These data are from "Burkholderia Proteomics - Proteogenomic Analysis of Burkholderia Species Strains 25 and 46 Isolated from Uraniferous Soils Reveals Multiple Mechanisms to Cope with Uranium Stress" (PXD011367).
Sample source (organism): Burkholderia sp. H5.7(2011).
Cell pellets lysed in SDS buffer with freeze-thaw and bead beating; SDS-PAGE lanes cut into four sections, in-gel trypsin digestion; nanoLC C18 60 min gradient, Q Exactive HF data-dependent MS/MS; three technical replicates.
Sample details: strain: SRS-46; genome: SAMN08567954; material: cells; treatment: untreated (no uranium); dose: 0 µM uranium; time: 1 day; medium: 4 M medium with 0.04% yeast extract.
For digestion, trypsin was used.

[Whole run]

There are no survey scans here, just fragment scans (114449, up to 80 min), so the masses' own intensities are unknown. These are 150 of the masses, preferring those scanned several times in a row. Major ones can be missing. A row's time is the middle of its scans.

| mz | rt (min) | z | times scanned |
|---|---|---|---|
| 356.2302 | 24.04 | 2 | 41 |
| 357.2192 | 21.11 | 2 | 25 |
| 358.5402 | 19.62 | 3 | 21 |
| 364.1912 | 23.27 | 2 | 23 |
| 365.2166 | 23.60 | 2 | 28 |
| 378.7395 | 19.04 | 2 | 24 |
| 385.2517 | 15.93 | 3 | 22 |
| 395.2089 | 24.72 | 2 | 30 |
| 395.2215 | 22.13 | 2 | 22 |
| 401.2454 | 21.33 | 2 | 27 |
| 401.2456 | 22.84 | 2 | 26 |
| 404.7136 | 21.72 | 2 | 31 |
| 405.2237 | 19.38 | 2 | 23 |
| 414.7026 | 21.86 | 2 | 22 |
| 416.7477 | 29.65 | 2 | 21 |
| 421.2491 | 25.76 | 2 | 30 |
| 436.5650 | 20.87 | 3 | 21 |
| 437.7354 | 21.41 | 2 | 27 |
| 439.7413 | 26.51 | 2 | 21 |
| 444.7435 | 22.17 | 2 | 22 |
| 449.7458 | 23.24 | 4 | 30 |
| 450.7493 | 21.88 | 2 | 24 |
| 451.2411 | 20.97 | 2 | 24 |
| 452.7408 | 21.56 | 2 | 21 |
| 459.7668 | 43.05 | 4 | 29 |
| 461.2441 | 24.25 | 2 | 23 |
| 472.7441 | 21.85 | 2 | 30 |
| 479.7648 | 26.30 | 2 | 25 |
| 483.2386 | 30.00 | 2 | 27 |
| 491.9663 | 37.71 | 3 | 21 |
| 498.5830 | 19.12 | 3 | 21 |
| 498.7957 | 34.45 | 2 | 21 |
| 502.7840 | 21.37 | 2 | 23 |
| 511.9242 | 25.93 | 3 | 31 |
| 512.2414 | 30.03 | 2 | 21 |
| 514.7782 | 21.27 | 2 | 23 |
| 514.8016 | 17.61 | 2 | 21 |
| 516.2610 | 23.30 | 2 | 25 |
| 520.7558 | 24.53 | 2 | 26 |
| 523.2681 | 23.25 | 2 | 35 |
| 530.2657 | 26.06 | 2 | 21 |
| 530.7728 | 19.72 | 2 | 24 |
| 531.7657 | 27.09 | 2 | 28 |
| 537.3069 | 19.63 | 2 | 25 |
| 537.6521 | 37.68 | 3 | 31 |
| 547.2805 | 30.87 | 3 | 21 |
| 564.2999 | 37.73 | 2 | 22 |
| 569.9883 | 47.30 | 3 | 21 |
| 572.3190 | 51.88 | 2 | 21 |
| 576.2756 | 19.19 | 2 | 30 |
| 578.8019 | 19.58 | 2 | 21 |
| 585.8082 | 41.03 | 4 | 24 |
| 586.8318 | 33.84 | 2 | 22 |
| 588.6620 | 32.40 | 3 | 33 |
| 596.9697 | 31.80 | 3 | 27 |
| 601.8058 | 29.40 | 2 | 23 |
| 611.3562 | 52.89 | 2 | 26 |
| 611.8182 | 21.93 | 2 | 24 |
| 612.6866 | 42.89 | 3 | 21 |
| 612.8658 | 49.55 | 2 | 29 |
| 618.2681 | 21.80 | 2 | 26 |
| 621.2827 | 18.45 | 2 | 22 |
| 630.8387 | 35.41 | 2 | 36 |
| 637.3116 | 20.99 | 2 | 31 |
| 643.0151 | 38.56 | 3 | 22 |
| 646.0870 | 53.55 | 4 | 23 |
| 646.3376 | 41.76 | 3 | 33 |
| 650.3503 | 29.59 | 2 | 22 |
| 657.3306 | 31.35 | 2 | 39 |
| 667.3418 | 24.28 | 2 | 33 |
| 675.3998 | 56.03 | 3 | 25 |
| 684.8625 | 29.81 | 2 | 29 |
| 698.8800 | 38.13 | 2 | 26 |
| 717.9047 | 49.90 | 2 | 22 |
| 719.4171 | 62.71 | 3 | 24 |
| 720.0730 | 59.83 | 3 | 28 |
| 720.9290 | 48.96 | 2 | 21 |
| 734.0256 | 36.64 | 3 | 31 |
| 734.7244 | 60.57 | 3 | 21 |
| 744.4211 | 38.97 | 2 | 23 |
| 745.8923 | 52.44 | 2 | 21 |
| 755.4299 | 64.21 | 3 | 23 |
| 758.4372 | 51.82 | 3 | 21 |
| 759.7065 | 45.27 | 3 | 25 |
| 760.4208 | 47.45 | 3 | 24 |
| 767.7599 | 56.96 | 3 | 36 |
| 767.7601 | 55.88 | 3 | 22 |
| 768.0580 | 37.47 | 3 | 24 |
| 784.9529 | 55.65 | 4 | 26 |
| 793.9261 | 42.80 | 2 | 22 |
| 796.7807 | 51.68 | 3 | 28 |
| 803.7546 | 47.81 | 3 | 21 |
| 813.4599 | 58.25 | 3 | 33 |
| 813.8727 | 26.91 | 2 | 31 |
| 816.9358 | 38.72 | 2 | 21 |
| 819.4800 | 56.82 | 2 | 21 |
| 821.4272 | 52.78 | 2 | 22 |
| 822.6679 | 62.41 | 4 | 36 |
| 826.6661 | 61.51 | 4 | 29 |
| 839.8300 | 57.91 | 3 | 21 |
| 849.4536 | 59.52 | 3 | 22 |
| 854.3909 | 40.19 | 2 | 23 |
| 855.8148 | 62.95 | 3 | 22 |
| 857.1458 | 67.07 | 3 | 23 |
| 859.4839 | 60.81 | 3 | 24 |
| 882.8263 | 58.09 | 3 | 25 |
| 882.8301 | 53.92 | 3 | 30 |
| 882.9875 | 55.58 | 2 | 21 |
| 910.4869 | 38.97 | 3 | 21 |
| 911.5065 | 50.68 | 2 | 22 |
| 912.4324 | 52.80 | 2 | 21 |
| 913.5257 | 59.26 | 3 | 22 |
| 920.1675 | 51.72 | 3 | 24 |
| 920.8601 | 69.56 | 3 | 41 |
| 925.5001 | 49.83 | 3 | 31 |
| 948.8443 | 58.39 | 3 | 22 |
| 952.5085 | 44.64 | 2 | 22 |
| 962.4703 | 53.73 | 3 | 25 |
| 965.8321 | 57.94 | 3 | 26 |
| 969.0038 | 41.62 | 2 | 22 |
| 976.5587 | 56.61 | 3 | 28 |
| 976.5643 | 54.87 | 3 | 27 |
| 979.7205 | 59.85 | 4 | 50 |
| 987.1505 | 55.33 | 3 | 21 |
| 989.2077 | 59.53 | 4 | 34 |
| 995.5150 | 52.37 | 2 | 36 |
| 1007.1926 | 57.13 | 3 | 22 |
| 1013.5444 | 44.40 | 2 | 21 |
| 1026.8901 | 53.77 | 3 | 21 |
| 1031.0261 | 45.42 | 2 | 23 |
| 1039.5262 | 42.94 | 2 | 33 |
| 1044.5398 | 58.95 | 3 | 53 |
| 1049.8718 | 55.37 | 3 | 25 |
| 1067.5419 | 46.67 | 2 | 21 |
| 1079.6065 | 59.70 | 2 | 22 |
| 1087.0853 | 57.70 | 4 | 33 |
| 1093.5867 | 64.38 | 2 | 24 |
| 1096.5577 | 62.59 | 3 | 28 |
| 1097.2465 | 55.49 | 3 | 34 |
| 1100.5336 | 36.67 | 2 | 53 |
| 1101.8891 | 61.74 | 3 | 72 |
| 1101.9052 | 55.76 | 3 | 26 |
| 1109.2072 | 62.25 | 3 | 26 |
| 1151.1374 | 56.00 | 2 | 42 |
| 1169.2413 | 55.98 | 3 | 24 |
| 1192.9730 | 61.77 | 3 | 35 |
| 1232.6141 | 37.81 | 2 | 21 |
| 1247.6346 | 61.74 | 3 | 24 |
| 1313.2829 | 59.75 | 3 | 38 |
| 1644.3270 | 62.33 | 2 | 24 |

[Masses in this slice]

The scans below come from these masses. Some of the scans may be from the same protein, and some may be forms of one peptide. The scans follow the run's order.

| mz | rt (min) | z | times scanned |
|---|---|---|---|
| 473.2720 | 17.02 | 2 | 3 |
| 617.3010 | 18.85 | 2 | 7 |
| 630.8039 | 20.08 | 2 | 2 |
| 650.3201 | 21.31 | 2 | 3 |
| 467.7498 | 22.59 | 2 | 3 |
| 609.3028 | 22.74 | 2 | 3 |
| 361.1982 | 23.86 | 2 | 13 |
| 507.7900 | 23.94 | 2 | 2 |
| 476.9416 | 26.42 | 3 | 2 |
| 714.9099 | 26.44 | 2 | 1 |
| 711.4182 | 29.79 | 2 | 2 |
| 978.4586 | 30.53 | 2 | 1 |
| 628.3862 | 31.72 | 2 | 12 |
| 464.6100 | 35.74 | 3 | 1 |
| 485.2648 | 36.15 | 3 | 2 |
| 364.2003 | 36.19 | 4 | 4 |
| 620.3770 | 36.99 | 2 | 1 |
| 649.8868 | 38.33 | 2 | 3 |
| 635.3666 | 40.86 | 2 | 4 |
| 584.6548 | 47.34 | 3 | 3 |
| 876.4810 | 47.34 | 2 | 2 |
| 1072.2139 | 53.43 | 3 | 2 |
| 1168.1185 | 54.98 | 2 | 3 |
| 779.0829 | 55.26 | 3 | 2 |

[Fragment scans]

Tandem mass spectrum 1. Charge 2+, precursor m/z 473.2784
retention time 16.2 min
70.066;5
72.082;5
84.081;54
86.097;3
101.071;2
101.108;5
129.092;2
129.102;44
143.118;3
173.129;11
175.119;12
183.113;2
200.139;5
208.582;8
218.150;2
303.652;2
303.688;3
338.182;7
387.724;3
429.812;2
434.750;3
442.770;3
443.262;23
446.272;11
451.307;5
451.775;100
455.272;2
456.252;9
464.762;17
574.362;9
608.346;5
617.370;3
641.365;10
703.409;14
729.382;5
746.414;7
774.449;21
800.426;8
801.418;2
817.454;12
Candidate peptides:
- KAEK[+43.0058]GTIR, high, 85%
- another sequence or form, very low, 15%
Peak assignments:
y1	175.119
y4	446.272
y5	617.370
y6	746.414
y7	817.454
b2	200.139
y6-NH3	729.382
y7-NH3	800.426
b2-NH3	183.113
a1	101.108
precursor-NH3 2+	464.762
immonium K-NH3	84.081
immonium L/I	86.097

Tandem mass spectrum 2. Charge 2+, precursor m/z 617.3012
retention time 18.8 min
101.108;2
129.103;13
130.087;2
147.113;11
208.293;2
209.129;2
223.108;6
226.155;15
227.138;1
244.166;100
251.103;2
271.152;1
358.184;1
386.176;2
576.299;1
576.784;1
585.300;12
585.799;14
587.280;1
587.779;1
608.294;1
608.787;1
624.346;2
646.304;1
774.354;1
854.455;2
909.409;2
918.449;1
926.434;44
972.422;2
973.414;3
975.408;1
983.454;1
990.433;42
Candidate peptides:
- NRDLM[+15.9949]GATDPK, very high, 99%
Peak assignments:
y1	147.113
y2	244.166
b2	271.152
b3	386.176
b5	646.304
b7	774.354
b9	990.433
y1-H2O	129.103
y1-NH3	130.087
y2-H2O	226.155
y2-NH3	227.138
b9-CH4SO	926.434
b9-H2O	972.422
b9-NH3	973.414
a3	358.184
precursor-CH4SO 2+	585.300
precursor-H2O 2+	608.294
precursor-NH3 2+	608.787
immonium K	101.108
precursor-CH4SO 2+ 13C	585.799

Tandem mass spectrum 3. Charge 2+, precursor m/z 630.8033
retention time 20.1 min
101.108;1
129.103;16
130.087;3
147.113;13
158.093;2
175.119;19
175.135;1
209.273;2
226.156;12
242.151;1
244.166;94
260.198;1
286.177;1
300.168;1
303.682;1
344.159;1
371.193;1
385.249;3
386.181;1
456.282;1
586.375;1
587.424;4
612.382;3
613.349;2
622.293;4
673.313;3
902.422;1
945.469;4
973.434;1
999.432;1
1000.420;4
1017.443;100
Candidate peptides: no confident match

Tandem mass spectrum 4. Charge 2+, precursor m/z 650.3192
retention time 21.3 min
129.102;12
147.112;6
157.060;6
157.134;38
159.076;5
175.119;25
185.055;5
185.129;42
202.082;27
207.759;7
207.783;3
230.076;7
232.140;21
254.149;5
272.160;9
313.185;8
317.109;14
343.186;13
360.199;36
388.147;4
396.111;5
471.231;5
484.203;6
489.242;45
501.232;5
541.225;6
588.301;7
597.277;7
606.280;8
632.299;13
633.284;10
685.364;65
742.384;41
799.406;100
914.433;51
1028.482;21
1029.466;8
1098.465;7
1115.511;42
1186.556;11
Candidate peptides:
- LASNDGGPVEQGR, very high, 99%
Peak assignments:
y1	175.119
y2	232.140
y3	360.199
y4	489.242
y6	685.364
y6 2+	343.186
y7	742.384
y8	799.406
y9	914.433
y10	1028.482
y11	1115.511
y12	1186.556
b2	185.129
b3	272.160
b5	501.232
y4-H2O	471.231
b3-H2O	254.149
b5-NH3	484.203
b6-NH3	541.225
a2	157.134
internal-AS	159.076
internal-SN	202.082
internal-ND	230.076
internal-SND	317.109
internal-ASND	388.147

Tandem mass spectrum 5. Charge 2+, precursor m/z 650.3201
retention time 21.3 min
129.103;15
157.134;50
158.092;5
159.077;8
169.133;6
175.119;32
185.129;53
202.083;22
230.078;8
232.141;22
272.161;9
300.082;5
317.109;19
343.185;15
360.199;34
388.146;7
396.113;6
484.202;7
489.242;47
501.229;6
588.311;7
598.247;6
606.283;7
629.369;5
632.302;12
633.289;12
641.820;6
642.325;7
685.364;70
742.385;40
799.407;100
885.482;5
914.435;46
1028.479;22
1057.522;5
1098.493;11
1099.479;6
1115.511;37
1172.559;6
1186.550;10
Same precursor as scan 4 and at about the same time. Recurring here: that scan's y6, y6 2+, y7, y8, y9, y10, y11 and y12.
Candidate peptides:
- LASNDGGPVEQGR, very high, 99%
Peak assignments:
y1	175.119
y2	232.141
y3	360.199
y4	489.242
y5	588.311
y6	685.364
y6 2+	343.185
y7	742.385
y8	799.407
y9	914.435
y10	1028.479
y11	1115.511
y12	1186.550
b2	185.129
b3	272.161
b5	501.229
y1-NH3	158.092
y11-NH3	1098.493
b5-NH3	484.202
b7-NH3	598.247
a2	157.134
internal-AS	159.077
internal-SN	202.083
internal-ND	230.078
internal-SND	317.109
internal-ASND	388.146

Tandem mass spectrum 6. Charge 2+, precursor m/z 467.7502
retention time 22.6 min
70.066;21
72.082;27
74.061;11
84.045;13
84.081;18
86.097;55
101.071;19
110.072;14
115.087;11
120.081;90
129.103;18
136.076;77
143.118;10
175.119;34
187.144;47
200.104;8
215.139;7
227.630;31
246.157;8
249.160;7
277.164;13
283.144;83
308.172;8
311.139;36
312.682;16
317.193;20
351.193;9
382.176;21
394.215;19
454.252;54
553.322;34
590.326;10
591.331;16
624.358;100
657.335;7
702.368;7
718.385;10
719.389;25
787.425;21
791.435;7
Candidate peptides:
- FYAVHAAR, very high, 99%
Peak assignments:
y1	175.119
y2	246.157
y3	317.193
y4	454.252
y4 2+	227.630
y5	553.322
y5 2+	277.164
y6	624.358
y6 2+	312.682
y7	787.425
y7 2+	394.215
b2	311.139
b3	382.176
a2	283.144
internal-AVH	308.172
immonium V	72.082
immonium H	110.072
immonium F	120.081
immonium Y	136.076

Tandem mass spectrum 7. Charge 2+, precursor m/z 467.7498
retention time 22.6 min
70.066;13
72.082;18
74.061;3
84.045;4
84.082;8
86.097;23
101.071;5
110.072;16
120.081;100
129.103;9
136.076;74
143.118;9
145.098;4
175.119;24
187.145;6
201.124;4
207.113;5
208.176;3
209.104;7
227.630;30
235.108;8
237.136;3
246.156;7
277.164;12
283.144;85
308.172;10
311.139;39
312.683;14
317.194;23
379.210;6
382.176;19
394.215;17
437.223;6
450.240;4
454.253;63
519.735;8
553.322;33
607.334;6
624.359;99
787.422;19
The same precursor as scan 6 and at about the same time. The peaks in common include scan 6's y4, y4 2+, y5, y5 2+, y6, y6 2+, y7 and y7 2+.
Candidate peptides:
- FYAVHAAR, very high, 99%
Peak assignments:
y1	175.119
y2	246.156
y3	317.194
y4	454.253
y4 2+	227.630
y5	553.322
y5 2+	277.164
y6	624.359
y6 2+	312.683
y7	787.422
y7 2+	394.215
b2	311.139
b3	382.176
y4-NH3	437.223
y6-NH3	607.334
a2	283.144
internal-YA-CO	207.113
internal-HA	209.104
internal-YA	235.108
internal-VH	237.136
internal-AVH	308.172
internal-AVHA	379.210
immonium V	72.082
immonium H	110.072
immonium F	120.081
immonium Y	136.076

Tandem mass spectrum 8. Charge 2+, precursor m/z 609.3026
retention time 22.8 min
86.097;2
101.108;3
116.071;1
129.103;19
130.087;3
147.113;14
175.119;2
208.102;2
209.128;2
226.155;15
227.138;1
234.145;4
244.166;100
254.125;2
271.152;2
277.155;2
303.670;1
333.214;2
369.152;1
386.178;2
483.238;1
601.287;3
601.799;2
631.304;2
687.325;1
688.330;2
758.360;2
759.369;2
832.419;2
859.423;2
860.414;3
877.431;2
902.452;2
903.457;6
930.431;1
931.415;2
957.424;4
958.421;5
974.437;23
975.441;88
Against scan 2, this peptide measures about 16.00 Da lighter. The peaks in common include scan 2's b2, b3, y1 and y2. Shifted by that mass: that scan's b7 to 758.360, b9 to 974.437.
Candidate peptides:
- NRDLMGATDPK, very high, 99%
Peak assignments:
y1	147.113
y2	244.166
y8	832.419
b2	271.152
b3	386.178
b6	687.325
b7	758.360
b9	974.437
y1-H2O	129.103
y1-NH3	130.087
y2-H2O	226.155
y2-NH3	227.138
y9-NH3	930.431
b2-NH3	254.125
b3-NH3	369.152
immonium L/I	86.097
immonium K	101.108

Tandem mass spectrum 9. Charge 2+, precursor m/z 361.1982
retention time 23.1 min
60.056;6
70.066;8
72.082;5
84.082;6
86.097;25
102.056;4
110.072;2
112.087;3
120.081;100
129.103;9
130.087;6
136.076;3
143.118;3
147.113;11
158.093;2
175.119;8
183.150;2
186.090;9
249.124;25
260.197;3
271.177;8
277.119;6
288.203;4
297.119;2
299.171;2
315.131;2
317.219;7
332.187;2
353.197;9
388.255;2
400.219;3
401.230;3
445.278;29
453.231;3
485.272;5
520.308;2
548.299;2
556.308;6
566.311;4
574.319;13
Candidate peptides:
- FEGAGLK, very high, 99%
Peak assignments:
y1	147.113
y2	260.197
y3	317.219
y4	388.255
y5	445.278
y6	574.319
b2	277.119
y1-H2O	129.103
y1-NH3	130.087
y6-H2O	556.308
a2	249.124
internal-GAG	186.090
internal-GAGL	299.171
internal-EGAG	315.131
immonium K-NH3	84.082
immonium L/I	86.097
immonium E	102.056
immonium F	120.081

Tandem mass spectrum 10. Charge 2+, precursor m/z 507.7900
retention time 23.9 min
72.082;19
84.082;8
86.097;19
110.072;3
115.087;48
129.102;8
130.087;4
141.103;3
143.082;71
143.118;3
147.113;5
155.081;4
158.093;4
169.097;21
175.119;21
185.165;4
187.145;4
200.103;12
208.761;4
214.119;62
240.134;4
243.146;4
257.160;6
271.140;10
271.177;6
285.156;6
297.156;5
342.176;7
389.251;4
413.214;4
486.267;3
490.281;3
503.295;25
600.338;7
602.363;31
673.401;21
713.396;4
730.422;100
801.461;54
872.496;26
Candidate peptides:
- AAAAGAVNTLR, very high, 99%
Peak assignments:
y1	175.119
y3	389.251
y4	503.295
y5	602.363
y6	673.401
y7	730.422
y8	801.461
y9	872.496
b2	143.082
b3	214.119
b4	285.156
b5	342.176
b6	413.214
y1-NH3	158.093
y2-NH3	271.177
y4-NH3	486.267
y7-NH3	713.396
a2	115.087
a4	257.160
internal-AAG	200.103
internal-AAAG	271.140
immonium V	72.082
immonium L/I	86.097

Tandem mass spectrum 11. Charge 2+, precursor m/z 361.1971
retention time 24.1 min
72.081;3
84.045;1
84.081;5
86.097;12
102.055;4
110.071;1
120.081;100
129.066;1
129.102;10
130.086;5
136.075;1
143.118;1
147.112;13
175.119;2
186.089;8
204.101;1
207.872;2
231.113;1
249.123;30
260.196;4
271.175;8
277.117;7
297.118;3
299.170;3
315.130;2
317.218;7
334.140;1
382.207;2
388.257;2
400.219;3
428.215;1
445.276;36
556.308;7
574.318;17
The same precursor as scan 9. Shared peaks include scan 9's b2, y1, y2, y3, y4, y5 and y6.
Candidate peptides:
- FEGAGLK, very high, 99%
Peak assignments:
y1	147.112
y2	260.196
y3	317.218
y4	388.257
y5	445.276
y6	574.318
b2	277.117
b3	334.140
y1-H2O	129.102
y1-NH3	130.086
y6-H2O	556.308
a2	249.123
internal-GA	129.066
internal-GAGL	299.170
internal-EGAG	315.130
immonium E-H2O	84.045
immonium K-NH3	84.081
immonium L/I	86.097
immonium E	102.055
immonium F	120.081

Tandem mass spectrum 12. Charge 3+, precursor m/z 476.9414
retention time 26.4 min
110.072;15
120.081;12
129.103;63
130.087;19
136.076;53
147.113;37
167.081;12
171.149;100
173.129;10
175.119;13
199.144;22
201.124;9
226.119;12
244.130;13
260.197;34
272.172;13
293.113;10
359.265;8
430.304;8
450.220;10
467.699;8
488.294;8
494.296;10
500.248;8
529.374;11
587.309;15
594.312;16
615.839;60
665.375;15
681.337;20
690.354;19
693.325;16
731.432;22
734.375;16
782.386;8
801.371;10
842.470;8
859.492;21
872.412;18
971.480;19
Candidate peptides:
- VVGADKQSDVAVLK, very high, 99%
Peak assignments:
y1	147.113
y2	260.197
y3	359.265
y4	430.304
y5	529.374
y7	731.432
y8	859.492
y9 2+	494.296
y12 2+	615.839
y13 2+	665.375
b2	199.144
y1-H2O	129.103
y1-NH3	130.087
y8-NH3	842.470
a2	171.149
internal-DK	244.130

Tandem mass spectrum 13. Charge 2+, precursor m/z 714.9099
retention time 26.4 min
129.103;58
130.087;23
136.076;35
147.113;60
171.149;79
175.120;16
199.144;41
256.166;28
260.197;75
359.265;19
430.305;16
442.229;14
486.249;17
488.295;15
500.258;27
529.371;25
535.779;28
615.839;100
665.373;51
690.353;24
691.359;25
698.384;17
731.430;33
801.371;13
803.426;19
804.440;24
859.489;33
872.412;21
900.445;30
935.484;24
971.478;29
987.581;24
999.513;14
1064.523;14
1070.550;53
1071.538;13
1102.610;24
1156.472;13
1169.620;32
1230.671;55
The same neutral mass as scan 12, at another charge and at about the same time. Recurring here: scan 12's y2, y3, y4, y5, y7, y8, y12 2+ and y13 2+.
Candidate peptides:
- VVGADKQSDVAVLK, very high, 99%
Peak assignments:
y1	147.113
y2	260.197
y3	359.265
y4	430.305
y5	529.371
y7	731.430
y8	859.489
y9	987.581
y10	1102.610
y12	1230.671
y12 2+	615.839
y13 2+	665.373
b2	199.144
b3	256.166
b5	442.229
b7	698.384
b9	900.445
b10	999.513
b10 2+	500.258
b11	1070.550
b11 2+	535.779
b12	1169.620
y1-H2O	129.103
y1-NH3	130.087
a2	171.149

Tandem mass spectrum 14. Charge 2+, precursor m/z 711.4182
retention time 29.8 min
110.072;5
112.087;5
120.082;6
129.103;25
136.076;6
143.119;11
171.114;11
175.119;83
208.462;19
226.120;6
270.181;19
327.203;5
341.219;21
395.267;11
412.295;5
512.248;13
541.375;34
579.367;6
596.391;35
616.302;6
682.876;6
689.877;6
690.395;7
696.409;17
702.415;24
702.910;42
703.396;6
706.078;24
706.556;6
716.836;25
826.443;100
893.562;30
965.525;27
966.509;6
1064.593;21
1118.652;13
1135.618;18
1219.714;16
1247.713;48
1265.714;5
Candidate peptides:
- LGVAVRPLSPQER, very high, 99%
Peak assignments:
y1	175.119
y5	616.302
y7	826.443
b2	171.114
b3	270.181
b4	341.219
b6	596.391
b9	893.562
b12	1247.713
y4-NH3	512.248
y8-NH3	965.525
y9-NH3	1064.593
y10-NH3	1135.618
b6-NH3	579.367
a2	143.119
a12	1219.714
precursor-H2O 2+	702.415
precursor-NH3 2+	702.910
internal-PQ	226.120
internal-GVAV	327.203
immonium R-NH3	112.087

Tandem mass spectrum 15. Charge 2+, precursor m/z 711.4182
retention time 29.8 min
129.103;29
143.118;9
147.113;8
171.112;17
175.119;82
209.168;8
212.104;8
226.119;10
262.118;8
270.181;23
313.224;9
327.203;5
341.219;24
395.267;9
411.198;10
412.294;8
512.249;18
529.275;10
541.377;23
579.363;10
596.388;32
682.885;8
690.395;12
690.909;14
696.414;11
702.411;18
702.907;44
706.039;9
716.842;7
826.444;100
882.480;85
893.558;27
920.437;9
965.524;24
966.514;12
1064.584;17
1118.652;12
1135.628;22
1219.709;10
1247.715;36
Same precursor as scan 14 and at about the same time. Shared peaks include that scan's b2, b3, b4, b6, b9, b12, y1 and y7.
Candidate peptides:
- LGVAVRPLSPQER, very high, 99%
Peak assignments:
y1	175.119
y4	529.275
y7	826.444
b2	171.112
b3	270.181
b4	341.219
b6	596.388
b9	893.558
b12	1247.715
y4-NH3	512.249
y8-NH3	965.524
y9-NH3	1064.584
y10-NH3	1135.628
b6-NH3	579.363
a2	143.118
a4	313.224
precursor-H2O 2+	702.411
precursor-NH3 2+	702.907
internal-PQ	226.119
internal-GVAV	327.203

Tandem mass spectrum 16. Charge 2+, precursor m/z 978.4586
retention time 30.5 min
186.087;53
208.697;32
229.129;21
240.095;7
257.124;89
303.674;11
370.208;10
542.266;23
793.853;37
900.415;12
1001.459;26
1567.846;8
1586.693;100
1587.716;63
Candidate peptides:
- QQITDGTMDIGFGWSATK, very low, 25%
- another sequence or form, moderate, 75%
Peak assignments:
y15	1586.693
y15 2+	793.853
b2	257.124
b3	370.208
b2-NH3	240.095
a2	229.129

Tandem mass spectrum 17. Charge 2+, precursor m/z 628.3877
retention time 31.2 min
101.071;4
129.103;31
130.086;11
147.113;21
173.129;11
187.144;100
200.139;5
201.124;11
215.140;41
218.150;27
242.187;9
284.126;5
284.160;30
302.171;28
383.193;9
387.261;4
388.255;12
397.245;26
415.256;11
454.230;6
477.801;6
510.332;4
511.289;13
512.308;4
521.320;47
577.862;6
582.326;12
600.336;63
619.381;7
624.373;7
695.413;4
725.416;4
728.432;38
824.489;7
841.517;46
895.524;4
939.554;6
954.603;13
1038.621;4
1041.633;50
Candidate peptides:
- TLSIIKPDAVAK, very high, 99%
Peak assignments:
y1	147.113
y2	218.150
y4	388.255
y6	600.336
y7	728.432
y8	841.517
y9	954.603
y9 2+	477.801
y10	1041.633
y10 2+	521.320
y11 2+	577.862
b2	215.140
b3	302.171
b4	415.256
b9	939.554
b10	1038.621
y1-H2O	129.103
y1-NH3	130.086
y2-H2O	200.139
y2-NH3	201.124
y6-H2O	582.326
y8-NH3	824.489
b3-H2O	284.160
b4-H2O	397.245
b5-H2O	510.332
a2	187.144
a4	387.261
precursor-H2O 2+	619.381
internal-IK	242.187
internal-PDA	284.126
internal-PDAV	383.193
internal-PDAVA	454.230

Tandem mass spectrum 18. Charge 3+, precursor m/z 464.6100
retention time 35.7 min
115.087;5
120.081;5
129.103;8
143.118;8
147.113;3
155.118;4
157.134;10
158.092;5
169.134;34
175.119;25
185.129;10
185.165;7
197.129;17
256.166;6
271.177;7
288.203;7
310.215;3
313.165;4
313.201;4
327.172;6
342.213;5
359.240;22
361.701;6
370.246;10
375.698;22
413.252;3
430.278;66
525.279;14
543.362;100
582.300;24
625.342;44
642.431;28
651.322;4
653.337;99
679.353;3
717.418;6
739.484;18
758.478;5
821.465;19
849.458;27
Candidate peptides:
- GVRPDGAPVLAALR, very high, 99%
Peak assignments:
y1	175.119
y2	288.203
y3	359.240
y4	430.278
y5	543.362
y6	642.431
y7	739.484
y7 2+	370.246
b3	313.201
b5	525.279
b6	582.300
b7	653.337
b7 2+	327.172
b8 2+	375.698
b9	849.458
y1-NH3	158.092
y2-NH3	271.177
y3-NH3	342.213
y4-NH3	413.252
a2	129.103
a7	625.342
a9	821.465
internal-LA-CO	157.134
internal-PV-CO	169.134
internal-LA	185.129
internal-PV	197.129
internal-LAA	256.166
internal-PVL	310.215

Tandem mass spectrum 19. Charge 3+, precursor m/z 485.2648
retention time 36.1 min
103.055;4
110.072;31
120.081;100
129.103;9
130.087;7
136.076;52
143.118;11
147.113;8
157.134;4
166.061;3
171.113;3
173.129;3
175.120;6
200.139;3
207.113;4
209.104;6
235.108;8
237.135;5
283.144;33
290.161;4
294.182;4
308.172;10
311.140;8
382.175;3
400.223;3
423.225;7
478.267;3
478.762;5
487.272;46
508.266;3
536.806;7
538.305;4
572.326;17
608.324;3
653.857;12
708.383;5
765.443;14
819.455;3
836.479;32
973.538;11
Relative to scan 6, this peptide measures about 519.29 Da heavier. Recurring here: that scan's b2 and b3. Shifted by that mass, divided by the ion's charge: scan 6's y2 to 765.443 (y6 here), y3 to 836.479 (y7 here), y4 to 973.538 (y8 here), y4 2+ to 487.272 (y8 2+ here), y5 2+ to 536.806 (y9 2+ here).
Candidate peptides:
- FYAVHAARPFFK, very high, 99%
Peak assignments:
y1	147.113
y2	294.182
y4	538.305
y6	765.443
y7	836.479
y8	973.538
y8 2+	487.272
y9 2+	536.806
y10 2+	572.326
y11 2+	653.857
b2	311.140
b3	382.175
y1-H2O	129.103
y1-NH3	130.087
y7-NH3	819.455
y8-NH3 2+	478.762
a2	283.144
internal-AV-CO	143.118
internal-AV	171.113
internal-YA-CO	207.113
internal-HA	209.104
internal-YA	235.108
internal-VH	237.135
internal-AVH	308.172
immonium H	110.072
immonium F	120.081
immonium Y	136.076

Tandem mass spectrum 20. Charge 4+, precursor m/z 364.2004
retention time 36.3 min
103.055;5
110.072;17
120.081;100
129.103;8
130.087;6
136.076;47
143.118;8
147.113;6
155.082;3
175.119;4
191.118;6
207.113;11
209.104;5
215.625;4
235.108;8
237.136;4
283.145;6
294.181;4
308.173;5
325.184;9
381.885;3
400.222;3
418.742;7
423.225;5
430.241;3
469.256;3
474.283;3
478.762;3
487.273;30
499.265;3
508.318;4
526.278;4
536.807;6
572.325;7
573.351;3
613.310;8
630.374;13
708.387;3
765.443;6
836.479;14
The same neutral mass as scan 19, at another charge and at about the same time. Shared peaks include that scan's y1, y2, y6, y7, y8 2+, y9 2+ and y10 2+.
Candidate peptides:
- FYAVHAARPFFK, very high, 99%
Peak assignments:
y1	147.113
y2	294.181
y6	765.443
y7	836.479
y7 2+	418.742
y8 2+	487.273
y8 3+	325.184
y9 2+	536.807
y10 2+	572.325
y10 3+	381.885
y1-H2O	129.103
y1-NH3	130.087
y8-NH3 2+	478.762
a2	283.145
internal-YA-CO	207.113
internal-HA	209.104
internal-YA	235.108
internal-VH	237.136
internal-AVH	308.173
immonium H	110.072
immonium F	120.081
immonium Y	136.076

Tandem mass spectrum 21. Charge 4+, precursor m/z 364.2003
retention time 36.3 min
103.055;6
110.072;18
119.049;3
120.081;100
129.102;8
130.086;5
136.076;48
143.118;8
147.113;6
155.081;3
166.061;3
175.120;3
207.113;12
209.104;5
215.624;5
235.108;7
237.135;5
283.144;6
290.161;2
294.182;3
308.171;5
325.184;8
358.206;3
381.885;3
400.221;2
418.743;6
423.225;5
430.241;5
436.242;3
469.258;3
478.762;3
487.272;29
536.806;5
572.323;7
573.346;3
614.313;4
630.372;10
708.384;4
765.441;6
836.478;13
The same precursor as scan 20 and at about the same time. Shared peaks include that scan's y6, y7, y7 2+, y8 2+, y8 3+, y9 2+, y10 2+ and y10 3+.
Candidate peptides:
- FYAVHAARPFFK, very high, 99%
Peak assignments:
y1	147.113
y2	294.182
y6	765.441
y7	836.478
y7 2+	418.743
y8 2+	487.272
y8 3+	325.184
y9 2+	536.806
y9 3+	358.206
y10 2+	572.323
y10 3+	381.885
y11 3+	436.242
y1-H2O	129.102
y1-NH3	130.086
y8-NH3 2+	478.762
a2	283.144
internal-YA-CO	207.113
internal-HA	209.104
internal-YA	235.108
internal-VH	237.135
internal-AVH	308.171
immonium H	110.072
immonium F	120.081
immonium Y	136.076

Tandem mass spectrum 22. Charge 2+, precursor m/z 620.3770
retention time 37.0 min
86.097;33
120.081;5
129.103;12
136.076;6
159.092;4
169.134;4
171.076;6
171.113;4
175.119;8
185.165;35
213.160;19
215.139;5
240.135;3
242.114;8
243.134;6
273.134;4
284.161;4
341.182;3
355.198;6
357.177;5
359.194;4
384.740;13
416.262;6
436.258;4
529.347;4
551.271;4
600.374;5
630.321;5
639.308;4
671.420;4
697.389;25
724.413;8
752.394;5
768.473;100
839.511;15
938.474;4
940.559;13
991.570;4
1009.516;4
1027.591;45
Candidate peptides:
- VLSTAPAALGLAR, very high, 99%
Peak assignments:
y1	175.119
y4	416.262
y5	529.347
y7	671.420
y8	768.473
y8 2+	384.740
y9	839.511
y10	940.559
y11	1027.591
b2	213.160
a2	185.165
internal-LG	171.113
internal-APA	240.135
internal-TAPA	341.182
internal-STAP	357.177
immonium L/I	86.097

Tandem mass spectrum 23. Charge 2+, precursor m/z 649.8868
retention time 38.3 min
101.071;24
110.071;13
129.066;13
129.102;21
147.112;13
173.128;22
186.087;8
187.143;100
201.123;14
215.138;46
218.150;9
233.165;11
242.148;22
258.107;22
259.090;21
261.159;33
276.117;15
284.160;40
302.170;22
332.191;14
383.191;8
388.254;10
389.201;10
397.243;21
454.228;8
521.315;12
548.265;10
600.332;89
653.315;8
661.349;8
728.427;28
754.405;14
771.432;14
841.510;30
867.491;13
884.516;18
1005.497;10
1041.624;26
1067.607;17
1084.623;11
Against scan 17, the neutral mass is about 43.00 Da heavier. Recurring here: scan 17's b2, b3, y1, y2, y4 and y6. Shifted by that mass: scan 17's y7 to 771.432, y8 to 884.516, y10 to 1084.623.
Candidate peptides:
- TLSIIK[+43.0058]PDAVAK, high, 90%
Peak assignments:
y1	147.112
y2	218.150
y4	388.254
y6	600.332
y7	771.432
y8	884.516
y10	1084.623
b2	215.138
b3	302.170
y1-H2O	129.102
y2-NH3	201.123
y7-NH3	754.405
y8-NH3	867.491
y10-NH3	1067.607
b3-H2O	284.160
b4-H2O	397.243
a2	187.143
internal-AVA	242.148
internal-PDAV	383.191
internal-PDAVA	454.228

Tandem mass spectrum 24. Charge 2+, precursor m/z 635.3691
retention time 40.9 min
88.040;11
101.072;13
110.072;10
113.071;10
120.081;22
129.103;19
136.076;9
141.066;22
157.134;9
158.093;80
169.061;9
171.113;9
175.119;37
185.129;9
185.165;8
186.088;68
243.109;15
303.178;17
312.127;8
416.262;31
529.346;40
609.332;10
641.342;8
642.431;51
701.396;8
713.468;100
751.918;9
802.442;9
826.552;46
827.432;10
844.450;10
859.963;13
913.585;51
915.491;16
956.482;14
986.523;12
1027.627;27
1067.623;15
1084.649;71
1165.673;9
Candidate peptides:
- [+57.0215]-GAGNSLALLIQR, moderate, 65%
- another sequence or form, very low, 35%
Peak assignments:
y1	175.119
y2	303.178
y3	416.262
y4	529.346
y5	642.431
y6	713.468
y7	826.552
y8	913.585
y9	1027.627
y10	1084.649
b2	186.088
b3	243.109
y10-NH3	1067.623
a2	158.093
internal-LA-CO	157.134
internal-LA	185.129
immonium Q	101.072

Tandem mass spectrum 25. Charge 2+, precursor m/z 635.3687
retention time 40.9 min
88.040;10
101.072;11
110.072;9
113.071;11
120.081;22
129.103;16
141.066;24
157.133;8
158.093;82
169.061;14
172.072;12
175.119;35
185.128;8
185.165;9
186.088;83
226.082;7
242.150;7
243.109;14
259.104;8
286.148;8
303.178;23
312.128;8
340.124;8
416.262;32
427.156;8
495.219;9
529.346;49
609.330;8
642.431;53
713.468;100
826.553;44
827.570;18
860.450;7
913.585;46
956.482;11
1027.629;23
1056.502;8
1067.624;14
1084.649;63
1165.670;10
Candidate peptides:
- [+57.0215]-GAGNSLALLIQR, low, 55%
- another sequence or form, low, 45%
Peak assignments:
y1	175.119
y2	303.178
y3	416.262
y4	529.346
y5	642.431
y6	713.468
y7	826.553
y8	913.585
y9	1027.629
y10	1084.649
b2	186.088
b3	243.109
y2-NH3	286.148
y10-NH3	1067.624
b4-NH3	340.124
b5-NH3	427.156
a2	158.093
internal-LA-CO	157.133
internal-GN	172.072
internal-LA	185.128
internal-IQ	242.150
internal-GNS	259.104
immonium Q	101.072

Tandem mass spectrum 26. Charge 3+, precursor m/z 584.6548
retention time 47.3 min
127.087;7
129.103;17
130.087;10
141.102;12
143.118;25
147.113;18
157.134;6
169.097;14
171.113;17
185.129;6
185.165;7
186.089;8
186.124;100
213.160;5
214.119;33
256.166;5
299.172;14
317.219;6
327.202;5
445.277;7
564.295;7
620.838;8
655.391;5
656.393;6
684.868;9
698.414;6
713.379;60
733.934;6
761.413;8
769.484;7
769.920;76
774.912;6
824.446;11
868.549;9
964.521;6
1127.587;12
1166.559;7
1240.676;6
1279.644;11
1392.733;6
Relative to scan 9, this peptide measures about 1030.56 Da heavier. The peaks in common include scan 9's y1, y3 and y5.
Candidate peptides:
- NVIGQIYSRFEGAGLK, very high, 99%
Peak assignments:
y1	147.113
y3	317.219
y5	445.277
y9	964.521
y10	1127.587
y10 2+	564.295
y11	1240.676
y11 2+	620.838
y12 2+	684.868
y13 2+	713.379
y14 2+	769.920
b2	214.119
b3	327.202
y1-H2O	129.103
y1-NH3	130.087
y14-NH3 2+	761.413
a2	186.124
internal-IG-CO	143.118
internal-IG	171.113
internal-VI-CO	185.165
internal-GQ	186.089
internal-VI	213.160
internal-IGQ	299.172

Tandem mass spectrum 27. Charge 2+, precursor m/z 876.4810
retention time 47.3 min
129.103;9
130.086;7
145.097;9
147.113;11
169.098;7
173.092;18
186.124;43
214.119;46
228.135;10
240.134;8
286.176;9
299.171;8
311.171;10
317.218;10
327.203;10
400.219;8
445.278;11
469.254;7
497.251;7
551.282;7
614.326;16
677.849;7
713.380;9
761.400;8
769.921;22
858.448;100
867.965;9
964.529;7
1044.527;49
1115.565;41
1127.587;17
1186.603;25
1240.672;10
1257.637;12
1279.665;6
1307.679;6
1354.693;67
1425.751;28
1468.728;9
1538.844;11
Same neutral mass as scan 26, in a different charge state and at about the same time. Shared peaks include scan 26's y1, y3, y5, y9, y10, y11, y13 2+ and y14 2+.
Candidate peptides:
- NVIGQIYSRFEGAGLK, very high, 99%
Peak assignments:
y1	147.113
y3	317.218
y5	445.278
y9	964.529
y10	1127.587
y11	1240.672
y13	1425.751
y13 2+	713.380
y14	1538.844
y14 2+	769.921
b2	214.119
b3	327.203
b11	1307.679
y1-H2O	129.103
y1-NH3	130.086
a2	186.124
precursor-NH3 2+	867.965
internal-IGQ	299.171
Probably co-isolated: TALNPAAAWPFPTGSRP [z=2] - b2 173.092, b3 286.176, b4 400.219, y6 614.326, y7 761.400, y8 858.448, y9 1044.527, y10 1115.565, y11 1186.603, y12 1257.637, y13 1354.693, y14 1468.728

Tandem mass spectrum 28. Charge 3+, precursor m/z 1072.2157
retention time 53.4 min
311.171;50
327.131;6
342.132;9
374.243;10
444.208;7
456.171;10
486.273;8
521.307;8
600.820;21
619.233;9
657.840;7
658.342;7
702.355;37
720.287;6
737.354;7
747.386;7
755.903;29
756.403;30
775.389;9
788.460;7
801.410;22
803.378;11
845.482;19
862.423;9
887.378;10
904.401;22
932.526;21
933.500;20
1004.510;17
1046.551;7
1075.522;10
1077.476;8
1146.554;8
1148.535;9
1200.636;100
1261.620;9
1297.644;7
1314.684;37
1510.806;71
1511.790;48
Candidate peptides:
- ALPDENYTPFIQTDVPVNPGNSGGPLFNLK, high, 90%
Peak assignments:
y3	374.243
y4	521.307
y7	788.460
y8	845.482
y9	932.526
y10	1046.551
y12	1200.636
y12 2+	600.820
y13	1314.684
y13 2+	657.840
y15	1510.806
y15 2+	755.903
b8	904.401
b10	1148.535
b11	1261.620
y13-NH3	1297.644
y15-NH3 2+	747.386
b8-NH3	887.378
internal-PVN	311.171
internal-PDE	342.132
internal-QTDV	444.208
internal-PDEN	456.171
internal-PFIQ	486.273
internal-PDENY	619.233
internal-PDENYT	720.287
y13 2+ 13C	658.342
y15 2+ 13C	756.403

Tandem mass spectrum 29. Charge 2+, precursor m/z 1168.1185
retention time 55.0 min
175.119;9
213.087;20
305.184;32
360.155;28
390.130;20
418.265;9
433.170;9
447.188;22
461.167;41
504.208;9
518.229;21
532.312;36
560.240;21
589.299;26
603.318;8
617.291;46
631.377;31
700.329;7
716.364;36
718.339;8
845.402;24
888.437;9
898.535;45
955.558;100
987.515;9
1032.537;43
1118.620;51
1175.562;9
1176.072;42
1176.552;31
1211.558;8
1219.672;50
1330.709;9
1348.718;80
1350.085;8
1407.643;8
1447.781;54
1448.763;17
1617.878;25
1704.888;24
Candidate peptides:
- TGIPDFSGLVETYGPAVVNISAK, very high, 99%
Peak assignments:
y3	305.184
y4	418.265
y5	532.312
y6	631.377
y9	898.535
y10	955.558
y11	1118.620
y12	1219.672
y13	1348.718
y14	1447.781
y16	1617.878
y20 2+	1032.537
b7	718.339
b9	888.437
b10	987.515
y13-H2O	1330.709
b7-H2O	700.329
internal-PD	213.087
internal-PDF	360.155
internal-PDFS	447.188
internal-PDFSG	504.208
internal-PDFSGL	617.291

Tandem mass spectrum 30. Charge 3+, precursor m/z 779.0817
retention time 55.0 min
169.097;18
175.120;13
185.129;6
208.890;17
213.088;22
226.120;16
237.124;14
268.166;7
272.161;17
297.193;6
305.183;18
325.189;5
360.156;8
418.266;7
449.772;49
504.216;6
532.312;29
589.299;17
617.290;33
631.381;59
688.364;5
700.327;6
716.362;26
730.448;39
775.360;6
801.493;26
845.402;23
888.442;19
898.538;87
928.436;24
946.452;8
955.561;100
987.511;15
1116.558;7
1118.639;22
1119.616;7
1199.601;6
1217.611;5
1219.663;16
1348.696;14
Same neutral mass as scan 29, at another charge and at about the same time. Recurring here: that scan's y4, y5, y6, y9, y10, y11, y12 and y13.
Candidate peptides:
- TGIPDFSGLVETYGPAVVNISAK, very high, 99%
Peak assignments:
y3	305.183
y4	418.266
y5	532.312
y6	631.381
y7	730.448
y8	801.493
y9	898.538
y9 2+	449.772
y10	955.561
y11	1118.639
y12	1219.663
y13	1348.696
b3	272.161
b8	775.360
b9	888.442
b10	987.511
b11	1116.558
b12	1217.611
b7-H2O	700.327
b12-H2O	1199.601
internal-PA	169.097
internal-PD	213.088
internal-GPA	226.120
internal-GIP	268.166
internal-GPAV	325.189
internal-PDF	360.156
internal-PDFSGL	617.290

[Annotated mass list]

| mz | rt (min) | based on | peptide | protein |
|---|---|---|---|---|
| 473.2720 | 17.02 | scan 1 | KAEK[+43.0058]GTIR | ndk |
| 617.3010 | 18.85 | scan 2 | NRDLM[+15.9949]GATDPK | ndk |
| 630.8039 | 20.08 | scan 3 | no label | - |
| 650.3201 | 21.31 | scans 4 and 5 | LASNDGGPVEQGR | a variant or close relative of Probable periplasmic serine endoprotease DegP-like (A0A105IQ07) |
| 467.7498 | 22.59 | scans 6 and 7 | FYAVHAAR | ndk |
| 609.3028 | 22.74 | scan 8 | NRDLMGATDPK | ndk |
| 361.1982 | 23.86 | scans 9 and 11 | FEGAGLK | ndk |
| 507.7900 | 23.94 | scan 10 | AAAAGAVNTLR | aroE |
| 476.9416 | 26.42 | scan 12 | VVGADKQSDVAVLK | Probable periplasmic serine endoprotease DegP-like (A0A105IQ07) |
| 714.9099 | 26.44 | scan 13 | VVGADKQSDVAVLK | Probable periplasmic serine endoprotease DegP-like (A0A105IQ07) |
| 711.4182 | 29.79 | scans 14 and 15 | LGVAVRPLSPQER | Probable periplasmic serine endoprotease DegP-like (A0A105IQ07) |
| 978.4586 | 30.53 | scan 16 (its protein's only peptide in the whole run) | QQITDGTMDIGFGWSATK (only a guess) | LysR family transcriptional regulator (A0A2S8IUQ8), if the peptide is right (rests on one peptide) |
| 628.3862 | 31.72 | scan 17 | TLSIIKPDAVAK | ndk |
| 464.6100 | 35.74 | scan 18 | GVRPDGAPVLAALR | aroE |
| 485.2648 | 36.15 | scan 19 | FYAVHAARPFFK | ndk |
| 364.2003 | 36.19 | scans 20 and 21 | FYAVHAARPFFK | ndk |
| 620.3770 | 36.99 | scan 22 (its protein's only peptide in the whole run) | VLSTAPAALGLAR | Regulator (A0ABD6PYV6) (rests on one peptide) |
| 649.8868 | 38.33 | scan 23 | TLSIIK[+43.0058]PDAVAK | ndk |
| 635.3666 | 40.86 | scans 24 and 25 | [+57.0215]-GAGNSLALLIQR (uncertain) | Probable periplasmic serine endoprotease DegP-like (A0A105IQ07), if the peptide is right |
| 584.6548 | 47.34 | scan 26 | NVIGQIYSRFEGAGLK | ndk |
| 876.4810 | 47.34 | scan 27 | NVIGQIYSRFEGAGLK | ndk |
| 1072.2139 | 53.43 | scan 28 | ALPDENYTPFIQTDVPVNPGNSGGPLFNLK | Probable periplasmic serine endoprotease DegP-like (A0A105IQ07) |
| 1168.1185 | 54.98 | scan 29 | TGIPDFSGLVETYGPAVVNISAK | Probable periplasmic serine endoprotease DegP-like (A0A105IQ07) |
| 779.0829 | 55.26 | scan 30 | TGIPDFSGLVETYGPAVVNISAK | Probable periplasmic serine endoprotease DegP-like (A0A105IQ07) |

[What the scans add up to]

- Scans 1, 2, 6, 7, 8, 9, 11, 17, 19, 20, 21, 23, 26 and 27: 7 peptides of Nucleoside diphosphate kinase (ndk, A0AA88Z451, Burkholderia cepacia). These scans cover residues 6-33, 50-61 and 86-104 of its 141 residues.
- Scans 4, 5, 12, 13, 14, 15, 28, 29 and 30: 5 peptides of Probable periplasmic serine endoprotease DegP-like (WL73_10640, A0A105IQ07, Burkholderia ubonensis) or of its close relatives. Scans 24 and 25 may belong here too.
- Scans 10 and 18: 2 peptides of Shikimate dehydrogenase (NADP(+)) (aroE, A0AAQ0F9R0, Burkholderia cepacia). These scans cover residues 88-98 and 269-282 of its 288 residues.